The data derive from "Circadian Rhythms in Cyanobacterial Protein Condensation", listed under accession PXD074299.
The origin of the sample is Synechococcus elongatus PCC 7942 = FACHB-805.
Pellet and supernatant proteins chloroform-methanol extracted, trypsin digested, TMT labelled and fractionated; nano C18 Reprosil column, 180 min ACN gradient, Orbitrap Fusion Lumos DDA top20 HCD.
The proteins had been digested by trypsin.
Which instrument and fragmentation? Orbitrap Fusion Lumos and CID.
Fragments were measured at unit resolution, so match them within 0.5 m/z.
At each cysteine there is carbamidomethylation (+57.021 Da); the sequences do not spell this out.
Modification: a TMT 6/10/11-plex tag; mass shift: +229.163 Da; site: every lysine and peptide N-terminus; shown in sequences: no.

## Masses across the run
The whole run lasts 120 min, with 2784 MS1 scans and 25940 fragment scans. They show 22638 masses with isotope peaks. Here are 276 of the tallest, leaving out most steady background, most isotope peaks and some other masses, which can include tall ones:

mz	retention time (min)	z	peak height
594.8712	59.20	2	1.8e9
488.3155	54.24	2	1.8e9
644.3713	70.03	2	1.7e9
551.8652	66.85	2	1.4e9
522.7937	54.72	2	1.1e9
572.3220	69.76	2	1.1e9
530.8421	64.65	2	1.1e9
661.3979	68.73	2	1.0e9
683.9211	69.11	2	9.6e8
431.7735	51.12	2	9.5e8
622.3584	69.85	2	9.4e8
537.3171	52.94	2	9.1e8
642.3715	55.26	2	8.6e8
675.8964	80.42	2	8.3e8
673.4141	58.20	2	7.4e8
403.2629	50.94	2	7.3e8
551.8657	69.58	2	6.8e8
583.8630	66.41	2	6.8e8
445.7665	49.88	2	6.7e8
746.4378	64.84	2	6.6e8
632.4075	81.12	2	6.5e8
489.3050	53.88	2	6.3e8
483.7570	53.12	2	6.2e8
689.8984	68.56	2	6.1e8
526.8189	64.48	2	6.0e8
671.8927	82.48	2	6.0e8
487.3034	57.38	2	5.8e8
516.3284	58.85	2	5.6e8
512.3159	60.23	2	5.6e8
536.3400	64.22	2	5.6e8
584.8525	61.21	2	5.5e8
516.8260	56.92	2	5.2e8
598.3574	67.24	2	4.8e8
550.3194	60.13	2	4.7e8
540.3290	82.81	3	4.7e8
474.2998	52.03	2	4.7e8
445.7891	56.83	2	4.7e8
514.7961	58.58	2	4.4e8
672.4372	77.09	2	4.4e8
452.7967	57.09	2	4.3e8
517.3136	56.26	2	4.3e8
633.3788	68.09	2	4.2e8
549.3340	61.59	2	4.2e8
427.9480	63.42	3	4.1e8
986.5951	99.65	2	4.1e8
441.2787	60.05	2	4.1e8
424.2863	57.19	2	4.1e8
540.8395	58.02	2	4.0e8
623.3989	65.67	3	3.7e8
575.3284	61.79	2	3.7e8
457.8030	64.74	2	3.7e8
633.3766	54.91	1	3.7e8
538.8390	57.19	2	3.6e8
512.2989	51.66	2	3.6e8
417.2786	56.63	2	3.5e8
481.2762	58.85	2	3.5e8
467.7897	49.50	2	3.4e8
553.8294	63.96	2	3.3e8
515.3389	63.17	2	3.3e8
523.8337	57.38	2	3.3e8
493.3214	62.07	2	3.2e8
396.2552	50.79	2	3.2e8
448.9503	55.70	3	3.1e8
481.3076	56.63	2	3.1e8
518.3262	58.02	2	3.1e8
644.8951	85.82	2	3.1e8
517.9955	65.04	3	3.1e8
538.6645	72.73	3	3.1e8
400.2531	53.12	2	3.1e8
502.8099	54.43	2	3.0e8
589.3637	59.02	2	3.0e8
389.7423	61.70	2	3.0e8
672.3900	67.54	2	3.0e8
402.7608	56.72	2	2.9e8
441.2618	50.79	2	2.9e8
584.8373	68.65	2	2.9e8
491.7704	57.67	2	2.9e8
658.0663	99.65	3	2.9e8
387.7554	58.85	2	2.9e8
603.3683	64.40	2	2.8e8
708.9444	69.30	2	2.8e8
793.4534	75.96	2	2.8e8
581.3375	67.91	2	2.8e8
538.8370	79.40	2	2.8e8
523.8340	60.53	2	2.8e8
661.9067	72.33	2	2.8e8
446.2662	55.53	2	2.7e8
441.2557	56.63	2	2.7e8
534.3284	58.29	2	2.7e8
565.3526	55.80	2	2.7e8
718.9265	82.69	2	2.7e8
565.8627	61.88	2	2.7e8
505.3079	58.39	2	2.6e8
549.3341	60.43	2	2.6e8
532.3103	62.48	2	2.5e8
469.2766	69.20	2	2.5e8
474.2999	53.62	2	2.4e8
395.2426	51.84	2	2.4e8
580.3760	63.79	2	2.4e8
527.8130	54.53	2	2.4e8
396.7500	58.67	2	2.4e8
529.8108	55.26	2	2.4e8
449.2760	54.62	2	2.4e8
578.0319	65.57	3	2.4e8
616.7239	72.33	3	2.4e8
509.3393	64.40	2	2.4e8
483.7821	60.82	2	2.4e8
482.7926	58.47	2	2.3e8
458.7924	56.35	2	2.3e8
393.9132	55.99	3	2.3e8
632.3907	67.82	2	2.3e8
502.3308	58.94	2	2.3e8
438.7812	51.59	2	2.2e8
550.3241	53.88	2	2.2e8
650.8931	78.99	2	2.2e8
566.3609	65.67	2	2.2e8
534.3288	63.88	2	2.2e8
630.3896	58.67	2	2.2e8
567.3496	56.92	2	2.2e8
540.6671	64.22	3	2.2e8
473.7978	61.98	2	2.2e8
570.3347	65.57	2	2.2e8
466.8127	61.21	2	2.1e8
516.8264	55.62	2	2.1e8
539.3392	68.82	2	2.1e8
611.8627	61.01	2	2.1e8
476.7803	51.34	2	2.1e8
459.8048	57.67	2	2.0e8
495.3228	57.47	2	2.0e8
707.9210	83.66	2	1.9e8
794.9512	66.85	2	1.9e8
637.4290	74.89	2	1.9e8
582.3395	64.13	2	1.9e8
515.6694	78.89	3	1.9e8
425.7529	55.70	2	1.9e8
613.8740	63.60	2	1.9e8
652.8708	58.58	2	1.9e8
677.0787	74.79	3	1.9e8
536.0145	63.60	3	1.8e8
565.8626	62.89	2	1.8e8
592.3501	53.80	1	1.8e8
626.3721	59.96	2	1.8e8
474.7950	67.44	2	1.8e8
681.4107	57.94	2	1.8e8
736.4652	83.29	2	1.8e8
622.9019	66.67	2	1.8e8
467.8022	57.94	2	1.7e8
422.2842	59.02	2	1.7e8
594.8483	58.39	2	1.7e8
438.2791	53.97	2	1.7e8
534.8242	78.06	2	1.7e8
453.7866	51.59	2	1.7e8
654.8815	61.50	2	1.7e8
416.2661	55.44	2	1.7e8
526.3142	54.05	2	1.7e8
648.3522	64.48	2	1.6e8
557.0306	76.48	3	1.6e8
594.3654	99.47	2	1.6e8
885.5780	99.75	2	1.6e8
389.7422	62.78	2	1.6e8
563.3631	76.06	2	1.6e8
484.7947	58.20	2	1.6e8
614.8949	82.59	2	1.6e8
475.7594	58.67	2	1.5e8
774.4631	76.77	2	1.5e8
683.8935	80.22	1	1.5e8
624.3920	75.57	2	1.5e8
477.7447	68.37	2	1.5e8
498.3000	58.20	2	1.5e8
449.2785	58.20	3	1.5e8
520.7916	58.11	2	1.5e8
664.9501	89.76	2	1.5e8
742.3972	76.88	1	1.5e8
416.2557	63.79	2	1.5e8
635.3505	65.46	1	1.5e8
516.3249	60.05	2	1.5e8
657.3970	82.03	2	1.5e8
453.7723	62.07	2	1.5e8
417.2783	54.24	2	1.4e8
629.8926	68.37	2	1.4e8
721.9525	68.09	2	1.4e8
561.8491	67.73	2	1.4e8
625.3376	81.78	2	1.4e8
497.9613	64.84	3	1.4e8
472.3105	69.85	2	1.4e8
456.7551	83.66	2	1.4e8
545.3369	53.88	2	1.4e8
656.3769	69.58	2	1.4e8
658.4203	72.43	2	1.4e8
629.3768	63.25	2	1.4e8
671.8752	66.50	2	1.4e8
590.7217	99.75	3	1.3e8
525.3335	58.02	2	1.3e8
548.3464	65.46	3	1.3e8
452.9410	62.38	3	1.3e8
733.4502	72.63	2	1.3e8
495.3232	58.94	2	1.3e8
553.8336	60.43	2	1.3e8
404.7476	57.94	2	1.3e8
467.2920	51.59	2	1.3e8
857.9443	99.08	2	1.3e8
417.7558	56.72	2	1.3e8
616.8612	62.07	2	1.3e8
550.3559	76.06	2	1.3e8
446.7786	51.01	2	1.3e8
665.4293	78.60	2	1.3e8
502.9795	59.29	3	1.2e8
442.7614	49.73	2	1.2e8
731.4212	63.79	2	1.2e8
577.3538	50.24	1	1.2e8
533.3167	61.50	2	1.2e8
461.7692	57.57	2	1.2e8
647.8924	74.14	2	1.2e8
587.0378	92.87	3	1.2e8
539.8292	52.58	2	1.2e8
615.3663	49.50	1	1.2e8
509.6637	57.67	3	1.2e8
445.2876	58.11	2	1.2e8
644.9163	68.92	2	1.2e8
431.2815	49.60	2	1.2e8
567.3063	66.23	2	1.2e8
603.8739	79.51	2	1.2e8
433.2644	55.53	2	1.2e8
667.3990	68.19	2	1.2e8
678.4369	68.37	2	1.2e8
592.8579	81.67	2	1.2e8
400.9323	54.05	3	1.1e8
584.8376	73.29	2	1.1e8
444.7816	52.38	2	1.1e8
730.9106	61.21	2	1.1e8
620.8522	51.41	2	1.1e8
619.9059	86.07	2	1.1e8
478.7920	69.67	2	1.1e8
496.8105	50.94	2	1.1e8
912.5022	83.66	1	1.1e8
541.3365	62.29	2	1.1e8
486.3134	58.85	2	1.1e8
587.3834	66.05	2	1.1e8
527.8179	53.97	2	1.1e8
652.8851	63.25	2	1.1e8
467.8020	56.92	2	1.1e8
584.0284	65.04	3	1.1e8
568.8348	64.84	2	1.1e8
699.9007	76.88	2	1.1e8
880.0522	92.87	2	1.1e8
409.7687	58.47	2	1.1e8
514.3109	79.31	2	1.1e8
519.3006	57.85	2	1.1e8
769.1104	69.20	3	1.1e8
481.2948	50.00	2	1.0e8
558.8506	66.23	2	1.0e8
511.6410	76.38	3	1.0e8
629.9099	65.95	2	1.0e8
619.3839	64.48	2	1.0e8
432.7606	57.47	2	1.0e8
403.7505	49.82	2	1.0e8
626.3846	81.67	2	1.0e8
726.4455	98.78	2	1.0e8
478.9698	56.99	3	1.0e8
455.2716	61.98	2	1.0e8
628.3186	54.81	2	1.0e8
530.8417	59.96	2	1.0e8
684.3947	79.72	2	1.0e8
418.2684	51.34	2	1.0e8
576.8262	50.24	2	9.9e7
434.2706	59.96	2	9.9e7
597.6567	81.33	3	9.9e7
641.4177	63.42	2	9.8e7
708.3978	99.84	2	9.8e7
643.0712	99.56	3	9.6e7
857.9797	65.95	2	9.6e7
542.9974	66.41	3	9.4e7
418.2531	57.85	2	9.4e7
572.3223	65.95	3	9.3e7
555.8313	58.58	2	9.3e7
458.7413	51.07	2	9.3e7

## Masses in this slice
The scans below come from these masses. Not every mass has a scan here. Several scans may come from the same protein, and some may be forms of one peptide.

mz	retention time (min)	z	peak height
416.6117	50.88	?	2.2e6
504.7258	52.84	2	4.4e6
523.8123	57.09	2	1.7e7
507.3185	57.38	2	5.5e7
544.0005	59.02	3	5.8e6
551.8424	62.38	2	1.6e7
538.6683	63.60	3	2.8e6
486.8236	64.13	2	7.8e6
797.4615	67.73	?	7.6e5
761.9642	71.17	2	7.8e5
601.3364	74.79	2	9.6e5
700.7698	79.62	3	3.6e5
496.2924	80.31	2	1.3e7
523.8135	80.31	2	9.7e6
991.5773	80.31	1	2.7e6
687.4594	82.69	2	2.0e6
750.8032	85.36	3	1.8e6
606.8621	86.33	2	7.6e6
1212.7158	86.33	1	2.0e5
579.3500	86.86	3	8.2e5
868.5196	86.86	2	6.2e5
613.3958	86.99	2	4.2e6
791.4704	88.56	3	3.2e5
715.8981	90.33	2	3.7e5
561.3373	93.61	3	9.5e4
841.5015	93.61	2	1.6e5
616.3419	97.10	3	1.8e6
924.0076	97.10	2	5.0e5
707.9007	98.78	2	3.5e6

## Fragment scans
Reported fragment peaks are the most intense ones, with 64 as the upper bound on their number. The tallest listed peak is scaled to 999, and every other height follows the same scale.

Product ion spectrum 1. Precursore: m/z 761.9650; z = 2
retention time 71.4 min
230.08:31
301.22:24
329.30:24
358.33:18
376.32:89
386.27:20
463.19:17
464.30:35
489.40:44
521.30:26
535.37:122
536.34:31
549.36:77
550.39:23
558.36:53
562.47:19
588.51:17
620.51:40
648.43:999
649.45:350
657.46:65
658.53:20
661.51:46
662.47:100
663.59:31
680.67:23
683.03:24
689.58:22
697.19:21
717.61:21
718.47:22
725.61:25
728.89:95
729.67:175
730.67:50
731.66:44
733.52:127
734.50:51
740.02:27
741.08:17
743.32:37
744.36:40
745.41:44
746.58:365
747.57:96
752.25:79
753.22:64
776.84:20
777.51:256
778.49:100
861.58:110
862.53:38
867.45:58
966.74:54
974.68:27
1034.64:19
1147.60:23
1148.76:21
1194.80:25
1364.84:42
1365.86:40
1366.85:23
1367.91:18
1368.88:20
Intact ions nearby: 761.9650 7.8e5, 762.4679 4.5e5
Proposed peptides:
1) VGYIN(+0.98)GTVIK, confident
Source protein: Multidrug resistance efflux pump (syc1940_d, A0A0H3K4E2)
Peak assignments:
ion	m/z
y1	376.32
y2	489.40
y3	588.51
y4	689.58
y5	746.58
y6	861.58
y7	974.68
y9	1194.80
b1	329.30
b2	386.27
b3	549.36
b4	662.47
b5	777.51
b8	1034.64
b9	1147.60
a1	301.22
a3	521.30
b3 13C	550.39
b4 13C	663.59
y5 13C	747.57
b5 13C	778.49
y6 13C	862.53
b9 13C	1148.76

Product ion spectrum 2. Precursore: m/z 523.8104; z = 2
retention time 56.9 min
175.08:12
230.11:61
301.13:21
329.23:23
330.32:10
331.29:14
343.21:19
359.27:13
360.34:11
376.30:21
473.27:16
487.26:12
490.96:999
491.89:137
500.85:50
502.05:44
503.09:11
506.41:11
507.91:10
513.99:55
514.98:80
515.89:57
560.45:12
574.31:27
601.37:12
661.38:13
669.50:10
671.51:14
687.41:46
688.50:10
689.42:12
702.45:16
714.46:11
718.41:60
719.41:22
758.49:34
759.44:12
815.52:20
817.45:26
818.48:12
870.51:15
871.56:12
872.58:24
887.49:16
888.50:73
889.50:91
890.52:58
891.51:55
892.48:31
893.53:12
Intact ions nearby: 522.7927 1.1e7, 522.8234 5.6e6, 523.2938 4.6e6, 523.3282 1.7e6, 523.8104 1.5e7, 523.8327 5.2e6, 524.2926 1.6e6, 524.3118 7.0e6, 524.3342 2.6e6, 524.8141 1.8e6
Proposed peptides:
1) VGSTLAGGR, fairly confident
Source protein: Lipoprotein (Synpcc7942_0168, Q31RW9)
Peak assignments:
ion	m/z
y8	718.41
b1	329.23
b5	687.41
b6	758.49
b8	872.58
a1	301.13
parent-H2O++	514.98
b5 13C	688.50
y8 13C	719.41
b6 13C	759.44

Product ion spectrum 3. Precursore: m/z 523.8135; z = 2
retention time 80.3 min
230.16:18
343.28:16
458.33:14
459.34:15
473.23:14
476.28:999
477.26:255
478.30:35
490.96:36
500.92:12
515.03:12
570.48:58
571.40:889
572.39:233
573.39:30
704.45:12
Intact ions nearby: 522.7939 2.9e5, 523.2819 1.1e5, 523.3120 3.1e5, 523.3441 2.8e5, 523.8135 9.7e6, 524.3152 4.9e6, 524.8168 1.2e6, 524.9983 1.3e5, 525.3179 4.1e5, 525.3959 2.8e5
Proposed peptides:
1) LLDPFGR, fairly confident
Source protein: Serine aminopeptidase S33 domain-containing protein (Synpcc7942_1647, Q31MP2)
Peak assignments:
ion	m/z
y4	476.28
b3	571.40
y4 13C	477.26
b3 13C	572.39

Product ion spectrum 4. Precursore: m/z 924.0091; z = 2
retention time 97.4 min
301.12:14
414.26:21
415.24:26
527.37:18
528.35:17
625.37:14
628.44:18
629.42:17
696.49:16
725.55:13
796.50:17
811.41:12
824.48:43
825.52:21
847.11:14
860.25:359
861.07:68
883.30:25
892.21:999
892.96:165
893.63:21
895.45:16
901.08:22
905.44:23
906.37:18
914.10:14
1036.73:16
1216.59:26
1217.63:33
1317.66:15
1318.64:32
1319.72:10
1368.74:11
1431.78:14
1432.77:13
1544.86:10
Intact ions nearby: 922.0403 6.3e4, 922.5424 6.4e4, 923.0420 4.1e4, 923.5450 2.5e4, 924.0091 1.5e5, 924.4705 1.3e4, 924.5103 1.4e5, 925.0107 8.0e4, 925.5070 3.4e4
Proposed peptides:
1) ANPLAQVLSAAM(+15.99)M(+15.99)LR, fairly confident
Source protein: 3-isopropylmalate dehydrogenase (leuB, Q31N34)
Peak assignments:
ion	m/z
b2	415.24
b6	824.48
b8	1036.73
y12-NH3	1318.64
b7-H2O	905.44
b6 13C	825.52
y12-NH3 13C	1319.72

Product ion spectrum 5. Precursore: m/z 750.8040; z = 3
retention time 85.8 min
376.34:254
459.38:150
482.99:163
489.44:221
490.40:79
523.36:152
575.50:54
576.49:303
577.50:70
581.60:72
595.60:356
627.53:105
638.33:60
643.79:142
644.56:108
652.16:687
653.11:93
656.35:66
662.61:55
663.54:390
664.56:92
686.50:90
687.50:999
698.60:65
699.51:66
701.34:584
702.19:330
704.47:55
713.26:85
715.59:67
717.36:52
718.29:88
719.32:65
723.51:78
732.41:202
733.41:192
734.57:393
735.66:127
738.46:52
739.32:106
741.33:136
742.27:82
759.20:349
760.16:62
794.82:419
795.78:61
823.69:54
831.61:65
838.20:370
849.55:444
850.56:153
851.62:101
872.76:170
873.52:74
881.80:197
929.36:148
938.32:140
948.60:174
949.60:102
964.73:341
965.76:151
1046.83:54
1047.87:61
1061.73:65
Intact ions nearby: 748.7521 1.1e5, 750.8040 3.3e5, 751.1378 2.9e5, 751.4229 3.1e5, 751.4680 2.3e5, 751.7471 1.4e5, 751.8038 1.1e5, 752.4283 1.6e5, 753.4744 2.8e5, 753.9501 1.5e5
Proposed peptides:
1) LRPAAILPQLVDASSLK, confident
Source protein: 3-isopropylmalate dehydrogenase (leuB, Q31N34)
Peak assignments:
ion	m/z
y1	376.34
y2	489.44
y3	576.49
y4	663.54
y5	734.57
y6	849.55
y7	948.60
b5	738.46
b7	964.73
b7++	482.99
b10++	652.16
b11++	701.34
b12++	759.20
b13++	794.82
b14++	838.20
b15++	881.80
b16++	938.32
y6-H2O	831.61
b15-H2O++	872.76
b16-H2O++	929.36
y9++ or b9++	595.60
y2 13C	490.40
y3 13C	577.50
y4 13C	664.56
y5 13C	735.66
y6 13C	850.56
y7 13C	949.60
b7 13C	965.76

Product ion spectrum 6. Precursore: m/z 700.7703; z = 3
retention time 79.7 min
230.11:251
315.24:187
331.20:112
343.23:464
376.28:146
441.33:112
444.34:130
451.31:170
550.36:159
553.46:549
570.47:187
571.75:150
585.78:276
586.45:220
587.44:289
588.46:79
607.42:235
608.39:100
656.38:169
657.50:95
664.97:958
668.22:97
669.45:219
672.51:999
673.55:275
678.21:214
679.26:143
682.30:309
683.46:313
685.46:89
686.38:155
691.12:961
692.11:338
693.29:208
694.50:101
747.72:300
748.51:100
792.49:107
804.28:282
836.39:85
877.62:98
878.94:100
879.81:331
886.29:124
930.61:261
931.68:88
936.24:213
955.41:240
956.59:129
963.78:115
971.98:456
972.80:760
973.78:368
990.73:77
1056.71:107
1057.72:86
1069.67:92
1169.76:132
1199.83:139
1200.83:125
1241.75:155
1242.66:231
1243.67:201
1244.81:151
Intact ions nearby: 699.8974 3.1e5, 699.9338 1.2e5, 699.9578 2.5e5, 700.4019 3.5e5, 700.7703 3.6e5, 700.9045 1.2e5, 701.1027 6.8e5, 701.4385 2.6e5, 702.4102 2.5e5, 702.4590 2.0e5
Proposed peptides:
1) LSGGKPTAPLLLYVGR, confident
Source protein: SqdX (sqdX, Q9R6U1)
Peak assignments:
ion	m/z
y3	331.20
y5	607.42
y8	930.61
y11	1199.83
y14++	836.39
y15++	879.81
b1	343.23
b5++	451.31
b7++	550.36
b8++	585.78
b10++	691.12
b11++	747.72
b12++	804.28
b15++	963.78
a1	315.24
y5 13C	608.39
y8 13C	931.68
y11 13C	1200.83

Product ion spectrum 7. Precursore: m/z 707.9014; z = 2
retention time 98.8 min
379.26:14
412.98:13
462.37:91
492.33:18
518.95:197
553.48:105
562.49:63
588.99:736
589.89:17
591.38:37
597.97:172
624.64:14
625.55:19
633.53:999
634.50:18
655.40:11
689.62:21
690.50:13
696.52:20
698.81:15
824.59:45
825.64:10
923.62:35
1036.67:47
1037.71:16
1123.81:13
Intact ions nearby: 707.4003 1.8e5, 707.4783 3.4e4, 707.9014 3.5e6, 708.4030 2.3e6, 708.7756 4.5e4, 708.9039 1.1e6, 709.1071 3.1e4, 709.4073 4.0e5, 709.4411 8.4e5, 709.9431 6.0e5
Proposed peptides:
1) ANPLAQVLSAAM, fairly confident
Source protein: 3-isopropylmalate dehydrogenase (leuB, Q31N34)
Peak assignments:
ion	m/z
y4	379.26
y5	492.33
y6	591.38
b5	696.52
b6	824.59
b7	923.62
b8	1036.67
b6 13C	825.64
b8 13C	1037.71

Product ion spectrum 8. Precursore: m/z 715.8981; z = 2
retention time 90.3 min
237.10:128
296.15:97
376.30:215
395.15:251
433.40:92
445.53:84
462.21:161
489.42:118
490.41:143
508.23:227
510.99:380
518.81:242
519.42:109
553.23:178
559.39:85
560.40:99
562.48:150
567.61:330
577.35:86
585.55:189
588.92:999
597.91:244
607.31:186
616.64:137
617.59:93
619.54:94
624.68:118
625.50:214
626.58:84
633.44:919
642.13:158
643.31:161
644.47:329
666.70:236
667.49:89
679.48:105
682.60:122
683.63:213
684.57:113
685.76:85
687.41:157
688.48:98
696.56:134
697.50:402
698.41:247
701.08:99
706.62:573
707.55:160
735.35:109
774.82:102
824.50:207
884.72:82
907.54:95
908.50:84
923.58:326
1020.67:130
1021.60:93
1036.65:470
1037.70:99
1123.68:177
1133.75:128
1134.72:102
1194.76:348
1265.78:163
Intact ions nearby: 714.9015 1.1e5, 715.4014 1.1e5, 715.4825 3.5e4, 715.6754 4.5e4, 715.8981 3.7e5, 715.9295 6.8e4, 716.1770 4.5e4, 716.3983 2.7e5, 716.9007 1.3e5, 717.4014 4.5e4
Relative to scan 7, this peptide measures about 15.99 Da heavier. The peaks in common include that scan's b5, b6, b7 and b8. Moved by the same mass: scan 7's y4 to 395.15, y5 to 508.23, y6 to 607.31.
Proposed peptides:
1) ANPLAQVLSAAM(+15.99), confident
Source protein: 3-isopropylmalate dehydrogenase (leuB, Q31N34)
Peak assignments:
ion	m/z
y2	237.10
y4	395.15
y5	508.23
y6	607.31
y7	735.35
b4	625.50
b5	696.56
b6	824.50
b7	923.58
b8	1036.65
b9	1123.68
b10	1194.76
b11	1265.78
b5-NH3	679.48
parent-H2O++	706.62
b4 13C	626.58
b8 13C	1037.70

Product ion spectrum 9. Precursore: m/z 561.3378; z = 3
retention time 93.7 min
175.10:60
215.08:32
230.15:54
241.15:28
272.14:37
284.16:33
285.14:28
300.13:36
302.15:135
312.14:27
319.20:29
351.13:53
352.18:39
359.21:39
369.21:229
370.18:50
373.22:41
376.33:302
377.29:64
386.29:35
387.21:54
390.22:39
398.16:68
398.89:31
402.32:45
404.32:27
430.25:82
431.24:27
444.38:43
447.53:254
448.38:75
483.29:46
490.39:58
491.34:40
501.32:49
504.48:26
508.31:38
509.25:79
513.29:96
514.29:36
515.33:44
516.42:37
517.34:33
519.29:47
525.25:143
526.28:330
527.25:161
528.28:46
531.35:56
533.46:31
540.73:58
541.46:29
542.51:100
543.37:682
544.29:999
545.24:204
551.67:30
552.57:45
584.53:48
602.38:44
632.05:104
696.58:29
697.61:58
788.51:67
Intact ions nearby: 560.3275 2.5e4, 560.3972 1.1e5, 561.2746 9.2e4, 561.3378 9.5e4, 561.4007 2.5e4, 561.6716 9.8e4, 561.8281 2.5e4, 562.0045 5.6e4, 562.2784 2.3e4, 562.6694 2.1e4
Proposed peptides:
1) APIQGVVWSIINR, fairly confident
Source protein: Multidrug resistance efflux pump (syc1940_d, A0A0H3K4E2)
Peak assignments:
ion	m/z
y1	175.10
y3	402.32
y4	515.33
y5	602.38
y5++	302.15
y6	788.51
b7++	447.53
y9-H2O++	513.29
b10-H2O++	632.05
a3	483.29

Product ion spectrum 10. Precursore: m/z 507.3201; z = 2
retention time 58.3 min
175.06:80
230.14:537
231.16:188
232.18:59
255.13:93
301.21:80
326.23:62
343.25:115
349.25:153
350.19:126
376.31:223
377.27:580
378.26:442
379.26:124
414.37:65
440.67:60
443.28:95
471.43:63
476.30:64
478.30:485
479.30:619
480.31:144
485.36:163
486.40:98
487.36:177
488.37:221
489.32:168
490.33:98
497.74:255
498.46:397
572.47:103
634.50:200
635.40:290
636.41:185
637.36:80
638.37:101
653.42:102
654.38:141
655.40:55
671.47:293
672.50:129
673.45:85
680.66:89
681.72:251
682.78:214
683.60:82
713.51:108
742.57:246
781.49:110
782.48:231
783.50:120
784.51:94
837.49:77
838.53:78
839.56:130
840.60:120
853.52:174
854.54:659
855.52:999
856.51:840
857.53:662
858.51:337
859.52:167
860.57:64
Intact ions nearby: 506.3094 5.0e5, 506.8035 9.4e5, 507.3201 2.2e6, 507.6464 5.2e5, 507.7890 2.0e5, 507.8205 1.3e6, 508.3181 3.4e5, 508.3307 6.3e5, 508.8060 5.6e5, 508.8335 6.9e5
Proposed peptides:
1) AGTIVAPR, leaning
2) AGLVTPAR, doubtful
Source protein: DUF1400 domain-containing protein (Synpcc7942_2609, Q31JY0), if the peptide is right
Peak assignments under the best match:
ion	m/z
y1	175.06
y3	343.25
y7	713.51
b1	301.21
b4	572.47
b5	671.47
b6	742.57
b7	839.56
y2-NH3	255.13
y3-NH3	326.23
y6-H2O	638.37
b5-H2O	653.42
parent-H2O++	498.46
b5 13C	672.50

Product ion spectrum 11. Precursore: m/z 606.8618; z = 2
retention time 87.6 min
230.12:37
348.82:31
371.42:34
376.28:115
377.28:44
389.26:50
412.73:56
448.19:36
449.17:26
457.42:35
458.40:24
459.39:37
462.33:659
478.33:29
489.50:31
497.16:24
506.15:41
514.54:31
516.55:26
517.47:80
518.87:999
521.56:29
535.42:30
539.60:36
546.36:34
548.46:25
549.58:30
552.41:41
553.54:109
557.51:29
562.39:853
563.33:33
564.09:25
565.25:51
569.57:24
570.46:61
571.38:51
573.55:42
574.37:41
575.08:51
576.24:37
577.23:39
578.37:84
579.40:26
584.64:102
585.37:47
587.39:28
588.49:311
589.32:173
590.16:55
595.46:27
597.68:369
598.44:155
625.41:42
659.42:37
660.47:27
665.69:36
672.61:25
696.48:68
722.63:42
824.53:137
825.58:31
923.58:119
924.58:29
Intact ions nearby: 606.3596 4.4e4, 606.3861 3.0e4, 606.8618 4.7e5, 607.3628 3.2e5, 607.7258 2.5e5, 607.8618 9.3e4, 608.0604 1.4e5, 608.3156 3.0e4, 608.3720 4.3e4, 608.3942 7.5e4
Relative to scan 7, this peptide measures about 202.08 Da lighter. Recurring here: scan 7's b5, b6 and b7. Shifted by that mass: that scan's y6 to 389.26 (y4 here).
Proposed peptides:
1) ANPLAQVLSA, leaning
Source protein: 3-isopropylmalate dehydrogenase (leuB, Q31N34), if the peptide is right
Peak assignments:
ion	m/z
y4	389.26
y5	517.47
y6	588.49
b4	625.41
b5	696.48
b6	824.53
b7	923.58
y6-H2O	570.46
parent-H2O++	597.68
b6 13C	825.58
b7 13C	924.58

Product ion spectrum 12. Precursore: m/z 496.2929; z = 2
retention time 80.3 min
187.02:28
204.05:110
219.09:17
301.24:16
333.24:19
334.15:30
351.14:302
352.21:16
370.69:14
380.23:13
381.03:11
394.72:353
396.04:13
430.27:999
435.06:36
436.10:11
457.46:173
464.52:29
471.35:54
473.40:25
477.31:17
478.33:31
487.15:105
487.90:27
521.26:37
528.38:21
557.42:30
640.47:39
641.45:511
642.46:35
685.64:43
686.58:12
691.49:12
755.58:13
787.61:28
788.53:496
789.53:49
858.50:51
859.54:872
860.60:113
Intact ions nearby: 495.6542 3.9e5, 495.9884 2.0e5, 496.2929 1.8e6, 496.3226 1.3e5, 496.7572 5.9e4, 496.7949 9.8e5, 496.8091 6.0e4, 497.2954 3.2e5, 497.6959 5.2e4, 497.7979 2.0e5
Proposed peptides:
1) AGLGLFAN, confident
Source protein: 3-isopropylmalate dehydrogenase (leuB, Q31N34)
Peak assignments:
ion	m/z
y2	204.05
y3	351.14
y5	521.26
b1	301.24
b3	471.35
b4	528.38
b5	641.45
b6	788.53
b7	859.54
y2-NH3	187.02
y3-NH3	334.15
parent-H2O++	487.15
y3 13C	352.21
b5 13C	642.46
b6 13C	789.53
b7 13C	860.60

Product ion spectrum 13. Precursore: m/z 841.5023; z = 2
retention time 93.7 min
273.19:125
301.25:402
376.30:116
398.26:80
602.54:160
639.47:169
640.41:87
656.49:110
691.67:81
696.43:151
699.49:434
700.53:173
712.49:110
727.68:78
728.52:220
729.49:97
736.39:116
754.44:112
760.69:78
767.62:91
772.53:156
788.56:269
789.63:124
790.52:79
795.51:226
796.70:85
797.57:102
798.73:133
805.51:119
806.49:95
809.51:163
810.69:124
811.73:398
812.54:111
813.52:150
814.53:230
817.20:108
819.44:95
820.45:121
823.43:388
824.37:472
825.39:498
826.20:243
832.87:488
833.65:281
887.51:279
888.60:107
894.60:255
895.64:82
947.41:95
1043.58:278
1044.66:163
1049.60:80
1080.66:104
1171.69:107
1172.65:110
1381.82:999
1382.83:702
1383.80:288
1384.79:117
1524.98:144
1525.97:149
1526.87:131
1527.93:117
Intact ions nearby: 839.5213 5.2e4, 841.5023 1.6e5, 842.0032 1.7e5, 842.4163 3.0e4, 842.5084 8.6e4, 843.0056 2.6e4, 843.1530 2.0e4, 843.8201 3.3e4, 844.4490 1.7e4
Proposed peptides:
1) APIQGVVWSIINR, confident
Source protein: Multidrug resistance efflux pump (syc1940_d, A0A0H3K4E2)
Peak assignments:
ion	m/z
y5	602.54
y6	788.56
y7	887.51
y9	1043.58
y10	1171.69
y12	1381.82
y12++	691.67
b1	301.25
b2	398.26
b4	639.47
b5	696.43
b6	795.51
b7	894.60
b8	1080.66
a1	273.19
parent-H2O++	832.87
b4 13C	640.41
y6 13C	789.63
b6 13C	796.70
y7 13C	888.60
b7 13C	895.64
y9 13C	1044.66
y12 13C	1382.83

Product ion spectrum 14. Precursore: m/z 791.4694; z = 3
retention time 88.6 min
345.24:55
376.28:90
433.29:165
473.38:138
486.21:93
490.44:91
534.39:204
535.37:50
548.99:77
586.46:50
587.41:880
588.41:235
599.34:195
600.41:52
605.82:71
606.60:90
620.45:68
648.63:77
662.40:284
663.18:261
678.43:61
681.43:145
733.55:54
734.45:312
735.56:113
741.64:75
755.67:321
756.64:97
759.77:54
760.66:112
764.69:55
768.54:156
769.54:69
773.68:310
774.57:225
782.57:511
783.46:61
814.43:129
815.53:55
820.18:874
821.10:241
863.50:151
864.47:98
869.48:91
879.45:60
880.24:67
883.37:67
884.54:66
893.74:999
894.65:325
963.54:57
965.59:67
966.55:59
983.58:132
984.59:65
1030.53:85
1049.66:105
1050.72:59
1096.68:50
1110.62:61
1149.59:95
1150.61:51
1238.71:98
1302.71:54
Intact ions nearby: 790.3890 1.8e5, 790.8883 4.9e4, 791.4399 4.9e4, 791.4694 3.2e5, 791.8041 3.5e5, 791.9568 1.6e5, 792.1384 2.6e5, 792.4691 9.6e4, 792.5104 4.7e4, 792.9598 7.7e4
Proposed peptides:
1) KPEGLLGGLWEFPGGK, confident
Source protein: Adenine DNA glycosylase (Synpcc7942_0673, Q31QG4)
Peak assignments:
ion	m/z
y1	376.28
y2	433.29
y3	490.44
y5	734.45
y6	863.50
y7	1049.66
b5	983.58
b6	1096.68
b6++	548.99
b8++	605.82
b9++	662.40
b10++	755.67
b11++	820.18
y3-NH3	473.38
b5-H2O	965.59
y4 or b1	587.41
y15++ or b12++	893.74
y5 13C	735.56
y6 13C	864.47
b5 13C	984.59
y7 13C	1050.72

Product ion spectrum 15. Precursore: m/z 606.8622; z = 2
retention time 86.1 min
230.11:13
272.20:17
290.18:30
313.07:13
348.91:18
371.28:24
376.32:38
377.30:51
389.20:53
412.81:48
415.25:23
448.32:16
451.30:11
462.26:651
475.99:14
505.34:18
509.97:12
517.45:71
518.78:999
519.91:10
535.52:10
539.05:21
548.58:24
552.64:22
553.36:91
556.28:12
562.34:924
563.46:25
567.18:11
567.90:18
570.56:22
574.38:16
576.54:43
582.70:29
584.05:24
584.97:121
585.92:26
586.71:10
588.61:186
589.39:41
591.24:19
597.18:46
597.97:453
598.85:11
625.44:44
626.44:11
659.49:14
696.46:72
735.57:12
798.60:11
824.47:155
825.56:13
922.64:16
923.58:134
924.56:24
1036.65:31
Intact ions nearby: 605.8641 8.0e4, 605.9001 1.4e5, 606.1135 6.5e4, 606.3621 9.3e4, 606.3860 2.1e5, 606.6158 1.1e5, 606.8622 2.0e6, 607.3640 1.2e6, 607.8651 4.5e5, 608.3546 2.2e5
Compared with scan 7, the neutral mass is about 202.08 Da lighter. Recurring here: scan 7's b5, b6, b7 and b8. Shifted by that mass: that scan's y5 to 290.18 (y3 here), y6 to 389.20 (y4 here).
Proposed peptides:
1) ANPLAQVLSA, confident
Source protein: 3-isopropylmalate dehydrogenase (leuB, Q31N34)
Peak assignments:
ion	m/z
y3	290.18
y4	389.20
y5	517.45
b2	415.25
b4	625.44
b5	696.46
b6	824.47
b7	923.58
b8	1036.65
y4-H2O	371.28
parent-H2O++	597.97
b4 13C	626.44
b6 13C	825.56
b7 13C	924.56

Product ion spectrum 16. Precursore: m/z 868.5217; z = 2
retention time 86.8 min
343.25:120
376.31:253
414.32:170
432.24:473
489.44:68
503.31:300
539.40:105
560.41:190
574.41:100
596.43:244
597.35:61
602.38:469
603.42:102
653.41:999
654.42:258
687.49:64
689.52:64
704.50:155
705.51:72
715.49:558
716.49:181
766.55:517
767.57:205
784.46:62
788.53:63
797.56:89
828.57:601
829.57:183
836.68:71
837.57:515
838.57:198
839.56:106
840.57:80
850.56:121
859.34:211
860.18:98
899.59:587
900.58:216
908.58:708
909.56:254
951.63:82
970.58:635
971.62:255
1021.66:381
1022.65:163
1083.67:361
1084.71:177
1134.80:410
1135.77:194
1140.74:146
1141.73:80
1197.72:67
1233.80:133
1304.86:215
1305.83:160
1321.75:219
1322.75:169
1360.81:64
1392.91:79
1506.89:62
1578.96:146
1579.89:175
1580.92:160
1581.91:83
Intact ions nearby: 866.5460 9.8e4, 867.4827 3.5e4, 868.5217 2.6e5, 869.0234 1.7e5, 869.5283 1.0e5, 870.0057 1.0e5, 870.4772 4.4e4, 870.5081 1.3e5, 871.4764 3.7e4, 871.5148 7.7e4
Proposed peptides:
1) SDAVLLAAIGGYK, confident
Source protein: 3-isopropylmalate dehydrogenase (leuB, Q31N34)
Peak assignments:
ion	m/z
y1	376.31
y2	539.40
y3	596.43
y4	653.41
y5	766.55
y6	837.57
y7	908.58
y8	1021.66
y9	1134.80
y10	1233.80
y11	1304.86
b2	432.24
b3	503.31
b4	602.38
b5	715.49
b6	828.57
b7	899.59
b8	970.58
b9	1083.67
b10	1140.74
b11	1197.72
b12	1360.81
b2-H2O	414.32
a4	574.41
a5	687.49
y3 13C	597.35
b4 13C	603.42
y4 13C	654.42
b5 13C	716.49
y5 13C	767.57
b6 13C	829.57
y6 13C	838.57
b7 13C	900.58
y7 13C	909.56
b8 13C	971.62
y8 13C	1022.65
b9 13C	1084.71
y9 13C	1135.77
b10 13C	1141.73
y11 13C	1305.83

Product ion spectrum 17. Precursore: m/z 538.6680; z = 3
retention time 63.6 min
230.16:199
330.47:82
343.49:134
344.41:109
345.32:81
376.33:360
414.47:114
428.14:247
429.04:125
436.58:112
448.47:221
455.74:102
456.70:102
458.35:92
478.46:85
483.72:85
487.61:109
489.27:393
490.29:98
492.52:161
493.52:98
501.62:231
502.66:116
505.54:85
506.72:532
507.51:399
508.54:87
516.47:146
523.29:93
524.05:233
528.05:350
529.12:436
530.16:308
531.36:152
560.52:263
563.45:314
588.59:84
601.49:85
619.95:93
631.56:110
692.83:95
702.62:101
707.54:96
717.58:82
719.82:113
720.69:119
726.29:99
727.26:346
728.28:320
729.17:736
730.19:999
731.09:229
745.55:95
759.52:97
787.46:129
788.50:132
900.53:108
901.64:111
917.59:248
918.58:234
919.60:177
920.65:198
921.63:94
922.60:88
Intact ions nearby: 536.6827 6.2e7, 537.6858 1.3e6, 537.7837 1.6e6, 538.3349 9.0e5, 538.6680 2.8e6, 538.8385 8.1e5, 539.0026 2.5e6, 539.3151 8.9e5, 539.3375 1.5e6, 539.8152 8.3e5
Proposed peptides:
1) LRPQMGAAALK, confident
Source protein: Phosphoribosylformylglycinamidine synthase subunit PurL (purL, Q55041)
Peak assignments:
ion	m/z
y1	376.33
y2	489.27
y3	560.52
y4	631.56
y5	702.62
y6	759.52
b7++	492.52
b8++	528.05
b9++	563.45
b10++	619.95
y2 13C	490.29

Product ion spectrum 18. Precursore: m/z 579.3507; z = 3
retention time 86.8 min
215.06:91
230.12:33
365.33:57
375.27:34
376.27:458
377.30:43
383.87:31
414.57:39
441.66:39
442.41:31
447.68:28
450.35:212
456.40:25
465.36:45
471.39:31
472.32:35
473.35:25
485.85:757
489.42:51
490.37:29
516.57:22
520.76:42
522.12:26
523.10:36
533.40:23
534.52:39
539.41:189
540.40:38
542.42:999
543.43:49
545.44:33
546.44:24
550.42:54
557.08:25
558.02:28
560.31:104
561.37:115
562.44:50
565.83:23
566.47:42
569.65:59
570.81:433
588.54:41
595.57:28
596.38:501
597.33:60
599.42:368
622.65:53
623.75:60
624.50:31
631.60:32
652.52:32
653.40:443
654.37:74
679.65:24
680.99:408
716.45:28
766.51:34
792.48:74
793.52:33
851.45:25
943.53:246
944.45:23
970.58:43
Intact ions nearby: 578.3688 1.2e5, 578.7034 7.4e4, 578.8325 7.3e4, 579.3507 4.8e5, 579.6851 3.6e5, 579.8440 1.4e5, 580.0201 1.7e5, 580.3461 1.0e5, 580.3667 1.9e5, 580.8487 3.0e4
The same neutral mass as scan 16, in a different charge state and at about the same time. The peaks in common include that scan's b8, y1, y2, y3, y4 and y5.
Proposed peptides:
1) SDAVLLAAIGGYK, confident
Source protein: 3-isopropylmalate dehydrogenase (leuB, Q31N34)
Peak assignments:
ion	m/z
y1	376.27
y2	539.41
y3	596.38
y4	653.40
y5	766.51
b7++	450.35
b8	970.58
b8++	485.85
b9++	542.42
b10++	570.81
b11++	599.42
b12++	680.99
y1 13C	377.30
y2 13C	540.40
y3 13C	597.33
y4 13C	654.37

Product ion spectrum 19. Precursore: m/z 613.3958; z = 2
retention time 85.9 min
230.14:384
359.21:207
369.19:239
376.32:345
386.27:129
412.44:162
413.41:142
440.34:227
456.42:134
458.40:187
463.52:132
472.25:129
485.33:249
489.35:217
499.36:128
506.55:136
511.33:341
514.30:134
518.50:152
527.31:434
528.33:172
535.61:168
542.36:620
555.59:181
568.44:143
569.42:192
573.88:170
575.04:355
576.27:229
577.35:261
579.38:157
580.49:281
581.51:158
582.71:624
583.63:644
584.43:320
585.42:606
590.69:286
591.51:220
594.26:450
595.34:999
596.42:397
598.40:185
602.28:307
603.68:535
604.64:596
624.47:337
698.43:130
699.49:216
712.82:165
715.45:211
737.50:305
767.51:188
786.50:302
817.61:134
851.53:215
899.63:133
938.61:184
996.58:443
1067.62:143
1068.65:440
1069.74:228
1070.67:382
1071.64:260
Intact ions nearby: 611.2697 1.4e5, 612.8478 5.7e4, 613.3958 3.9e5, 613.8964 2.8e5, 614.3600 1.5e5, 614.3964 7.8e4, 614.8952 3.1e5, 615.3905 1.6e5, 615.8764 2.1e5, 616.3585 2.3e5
Proposed peptides:
1) PIAILNSLR, confident
Source protein: Phosphoribosylformylglycinamidine synthase subunit PurL (purL, Q55041)
Peak assignments:
ion	m/z
y4	489.35
y5	602.28
y6	715.45
y7	786.50
y8	899.63
b2	440.34
b3	511.33
b4	624.47
b5	737.50
b6	851.53
b7	938.61
y4-NH3	472.25
y6-NH3	698.43
parent-H2O++	604.64

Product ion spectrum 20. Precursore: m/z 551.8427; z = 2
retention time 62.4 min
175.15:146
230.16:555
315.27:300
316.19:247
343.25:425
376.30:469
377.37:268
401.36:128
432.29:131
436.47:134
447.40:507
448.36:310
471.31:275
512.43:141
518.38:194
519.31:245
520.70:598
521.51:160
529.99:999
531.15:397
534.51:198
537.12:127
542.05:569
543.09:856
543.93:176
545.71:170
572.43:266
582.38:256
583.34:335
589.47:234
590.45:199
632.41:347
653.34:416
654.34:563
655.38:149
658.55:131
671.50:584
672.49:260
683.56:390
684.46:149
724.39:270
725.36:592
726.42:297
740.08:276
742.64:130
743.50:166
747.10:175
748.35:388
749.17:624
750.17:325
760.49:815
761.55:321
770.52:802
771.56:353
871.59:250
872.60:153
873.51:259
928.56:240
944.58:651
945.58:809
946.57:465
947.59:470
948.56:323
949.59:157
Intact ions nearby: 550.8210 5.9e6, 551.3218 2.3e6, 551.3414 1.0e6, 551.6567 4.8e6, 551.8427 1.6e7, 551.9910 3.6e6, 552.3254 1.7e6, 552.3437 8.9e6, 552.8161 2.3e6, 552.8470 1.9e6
Proposed peptides:
1) LQTVVTGR, confident
Source protein: Lipoprotein (Synpcc7942_0168, Q31RW9)
Peak assignments:
ion	m/z
y1	175.15
y4	432.29
y6	632.41
y7	760.49
b1	343.25
b2	471.31
b3	572.43
b4	671.50
b5	770.52
b6	871.59
b7	928.56
a1	315.27
parent-H2O++	543.09
b4 13C	672.49
y7 13C	761.55
b5 13C	771.56
b6 13C	872.60

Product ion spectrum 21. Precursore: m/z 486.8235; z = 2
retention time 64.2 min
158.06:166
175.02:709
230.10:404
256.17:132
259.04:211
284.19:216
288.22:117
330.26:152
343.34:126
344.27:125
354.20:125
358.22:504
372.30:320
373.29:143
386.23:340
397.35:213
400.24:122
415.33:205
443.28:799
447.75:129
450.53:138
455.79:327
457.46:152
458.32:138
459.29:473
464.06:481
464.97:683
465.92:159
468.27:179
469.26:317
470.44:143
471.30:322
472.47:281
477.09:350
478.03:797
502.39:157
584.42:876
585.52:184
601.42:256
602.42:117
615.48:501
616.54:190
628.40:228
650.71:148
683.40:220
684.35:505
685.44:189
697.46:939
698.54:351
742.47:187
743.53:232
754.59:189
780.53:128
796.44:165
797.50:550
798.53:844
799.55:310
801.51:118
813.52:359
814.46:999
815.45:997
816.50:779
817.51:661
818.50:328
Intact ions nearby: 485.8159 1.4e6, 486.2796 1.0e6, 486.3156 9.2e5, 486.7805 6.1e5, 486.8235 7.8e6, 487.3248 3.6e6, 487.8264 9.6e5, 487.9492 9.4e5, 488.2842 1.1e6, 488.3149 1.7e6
Proposed peptides:
1) ASLLAIR, tentative
Source protein: Multidrug resistance efflux pump (syc1940_d, A0A0H3K4E2), if the peptide is right
Peak assignments:
ion	m/z
y1	175.02
y2	288.22
b6	798.53
y1-NH3	158.06
b6-H2O	780.53
parent-H2O++	478.03
b6 13C	799.55

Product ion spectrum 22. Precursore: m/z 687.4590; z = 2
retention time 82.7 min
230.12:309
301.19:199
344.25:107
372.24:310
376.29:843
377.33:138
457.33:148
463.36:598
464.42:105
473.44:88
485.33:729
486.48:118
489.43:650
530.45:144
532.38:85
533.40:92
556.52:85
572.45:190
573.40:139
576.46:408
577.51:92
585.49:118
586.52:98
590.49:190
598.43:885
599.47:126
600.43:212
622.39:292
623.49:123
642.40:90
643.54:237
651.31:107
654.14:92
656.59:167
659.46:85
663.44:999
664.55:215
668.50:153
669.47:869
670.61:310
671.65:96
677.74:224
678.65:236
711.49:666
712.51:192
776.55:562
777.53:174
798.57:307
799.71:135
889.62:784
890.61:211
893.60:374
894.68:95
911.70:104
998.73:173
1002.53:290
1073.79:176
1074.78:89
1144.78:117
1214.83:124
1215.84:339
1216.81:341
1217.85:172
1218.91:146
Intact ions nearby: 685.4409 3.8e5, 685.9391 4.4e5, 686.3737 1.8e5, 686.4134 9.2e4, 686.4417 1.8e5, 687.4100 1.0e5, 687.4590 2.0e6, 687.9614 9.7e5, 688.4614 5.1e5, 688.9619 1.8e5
Proposed peptides:
1) AAILLSLSK, confident
Source protein: DUF1400 domain-containing protein (Synpcc7942_2609, Q31JY0)
Peak assignments:
ion	m/z
y1	376.29
y2	463.36
y3	576.46
y4	663.44
y5	776.55
y6	889.62
y8	1073.79
b1	301.19
b2	372.24
b3	485.33
b4	598.43
b5	711.49
b6	798.57
b7	911.70
b8	998.73
b7-H2O	893.60
a2	344.25
a3	457.33
parent-H2O++	678.65
y1 13C	377.33
y2 13C	464.42
b3 13C	486.48
y3 13C	577.51
b4 13C	599.47
y4 13C	664.55
b5 13C	712.51
y5 13C	777.53
b6 13C	799.71
y6 13C	890.61
b7-H2O 13C	894.68
y8 13C	1074.78

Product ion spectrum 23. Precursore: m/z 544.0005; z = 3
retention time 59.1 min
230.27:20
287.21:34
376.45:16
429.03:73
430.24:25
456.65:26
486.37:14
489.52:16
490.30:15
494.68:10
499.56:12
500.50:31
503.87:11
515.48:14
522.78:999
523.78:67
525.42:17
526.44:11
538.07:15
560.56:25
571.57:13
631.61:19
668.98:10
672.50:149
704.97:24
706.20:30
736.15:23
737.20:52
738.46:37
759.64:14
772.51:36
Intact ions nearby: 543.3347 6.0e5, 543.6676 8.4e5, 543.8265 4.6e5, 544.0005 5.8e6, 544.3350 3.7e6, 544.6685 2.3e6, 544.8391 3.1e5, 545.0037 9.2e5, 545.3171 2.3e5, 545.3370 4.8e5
Against scan 17, the neutral mass is about 16.00 Da heavier. The peaks in common include that scan's y3 and y6. Moved by the same mass, divided by the ion's charge: that scan's b7++ to 500.50.
Proposed peptides:
1) LRPQM(+15.99)GAAALK, fairly confident
Source protein: Phosphoribosylformylglycinamidine synthase subunit PurL (purL, Q55041)
Peak assignments:
ion	m/z
y3	560.56
y6	759.64
b7++	500.50

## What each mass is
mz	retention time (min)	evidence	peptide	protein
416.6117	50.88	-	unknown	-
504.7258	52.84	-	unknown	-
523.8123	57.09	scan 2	VGSTLAGGR	Lipoprotein (Q31RW9)
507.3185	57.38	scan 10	AGTIVAPR (uncertain)	DUF1400 domain-containing protein (Q31JY0), if the peptide is right
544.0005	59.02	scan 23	LRPQM(+15.99)GAAALK	purL
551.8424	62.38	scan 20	LQTVVTGR	Lipoprotein (Q31RW9)
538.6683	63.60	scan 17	LRPQMGAAALK	purL
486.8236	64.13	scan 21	ASLLAIR (only a guess)	Multidrug resistance efflux pump (A0A0H3K4E2), if the peptide is right
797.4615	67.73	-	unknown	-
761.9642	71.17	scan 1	VGYIN(+0.98)GTVIK	Multidrug resistance efflux pump (A0A0H3K4E2)
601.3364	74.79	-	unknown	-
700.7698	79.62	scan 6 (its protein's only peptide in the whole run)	LSGGKPTAPLLLYVGR	sqdX (rests on one peptide)
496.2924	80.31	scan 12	AGLGLFAN	leuB
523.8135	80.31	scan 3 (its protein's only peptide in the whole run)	LLDPFGR	Serine aminopeptidase S33 domain-containing protein (Q31MP2) (rests on one peptide)
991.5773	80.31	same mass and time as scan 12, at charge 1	AGLGLFAN	leuB
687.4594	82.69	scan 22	AAILLSLSK	DUF1400 domain-containing protein (Q31JY0)
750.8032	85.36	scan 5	LRPAAILPQLVDASSLK	leuB
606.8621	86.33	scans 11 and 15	ANPLAQVLSA	leuB
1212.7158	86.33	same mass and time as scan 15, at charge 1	ANPLAQVLSA	leuB
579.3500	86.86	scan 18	SDAVLLAAIGGYK	leuB
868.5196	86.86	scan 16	SDAVLLAAIGGYK	leuB
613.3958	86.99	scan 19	PIAILNSLR	purL
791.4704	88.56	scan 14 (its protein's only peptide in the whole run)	KPEGLLGGLWEFPGGK	Adenine DNA glycosylase (Q31QG4) (rests on one peptide)
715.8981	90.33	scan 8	ANPLAQVLSAAM(+15.99)	leuB
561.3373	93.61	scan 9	APIQGVVWSIINR	Multidrug resistance efflux pump (A0A0H3K4E2)
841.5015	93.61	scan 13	APIQGVVWSIINR	Multidrug resistance efflux pump (A0A0H3K4E2)
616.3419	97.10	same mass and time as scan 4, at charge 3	ANPLAQVLSAAM(+15.99)M(+15.99)LR	leuB
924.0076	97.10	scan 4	ANPLAQVLSAAM(+15.99)M(+15.99)LR	leuB
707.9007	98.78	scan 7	ANPLAQVLSAAM	leuB

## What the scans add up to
- Scans 1, 9 and 13: 2 peptides of Multidrug resistance efflux pump (syc1940_d, A0A0H3K4E2). These scans cover residues 56-65 and 289-301 of its 419 residues. Scan 21 may belong here too.
- Scans 2 and 20: 2 peptides of Lipoprotein (Synpcc7942_0168, Q31RW9). These scans cover residues 67-74 and 161-169 of its 227 residues.
- Scans 4, 5, 7, 8, 12, 15, 16 and 18: 6 peptides of 3-isopropylmalate dehydrogenase (leuB, Q31N34). These scans cover residues 68-80, 99-123 and 295-309 of its 365 residues. Scan 11 may belong here too.
- Scans 17, 19 and 23: 2 peptides of Phosphoribosylformylglycinamidine synthase subunit PurL (purL, Q55041). These scans cover residues 126-134 and 458-468 of its 777 residues.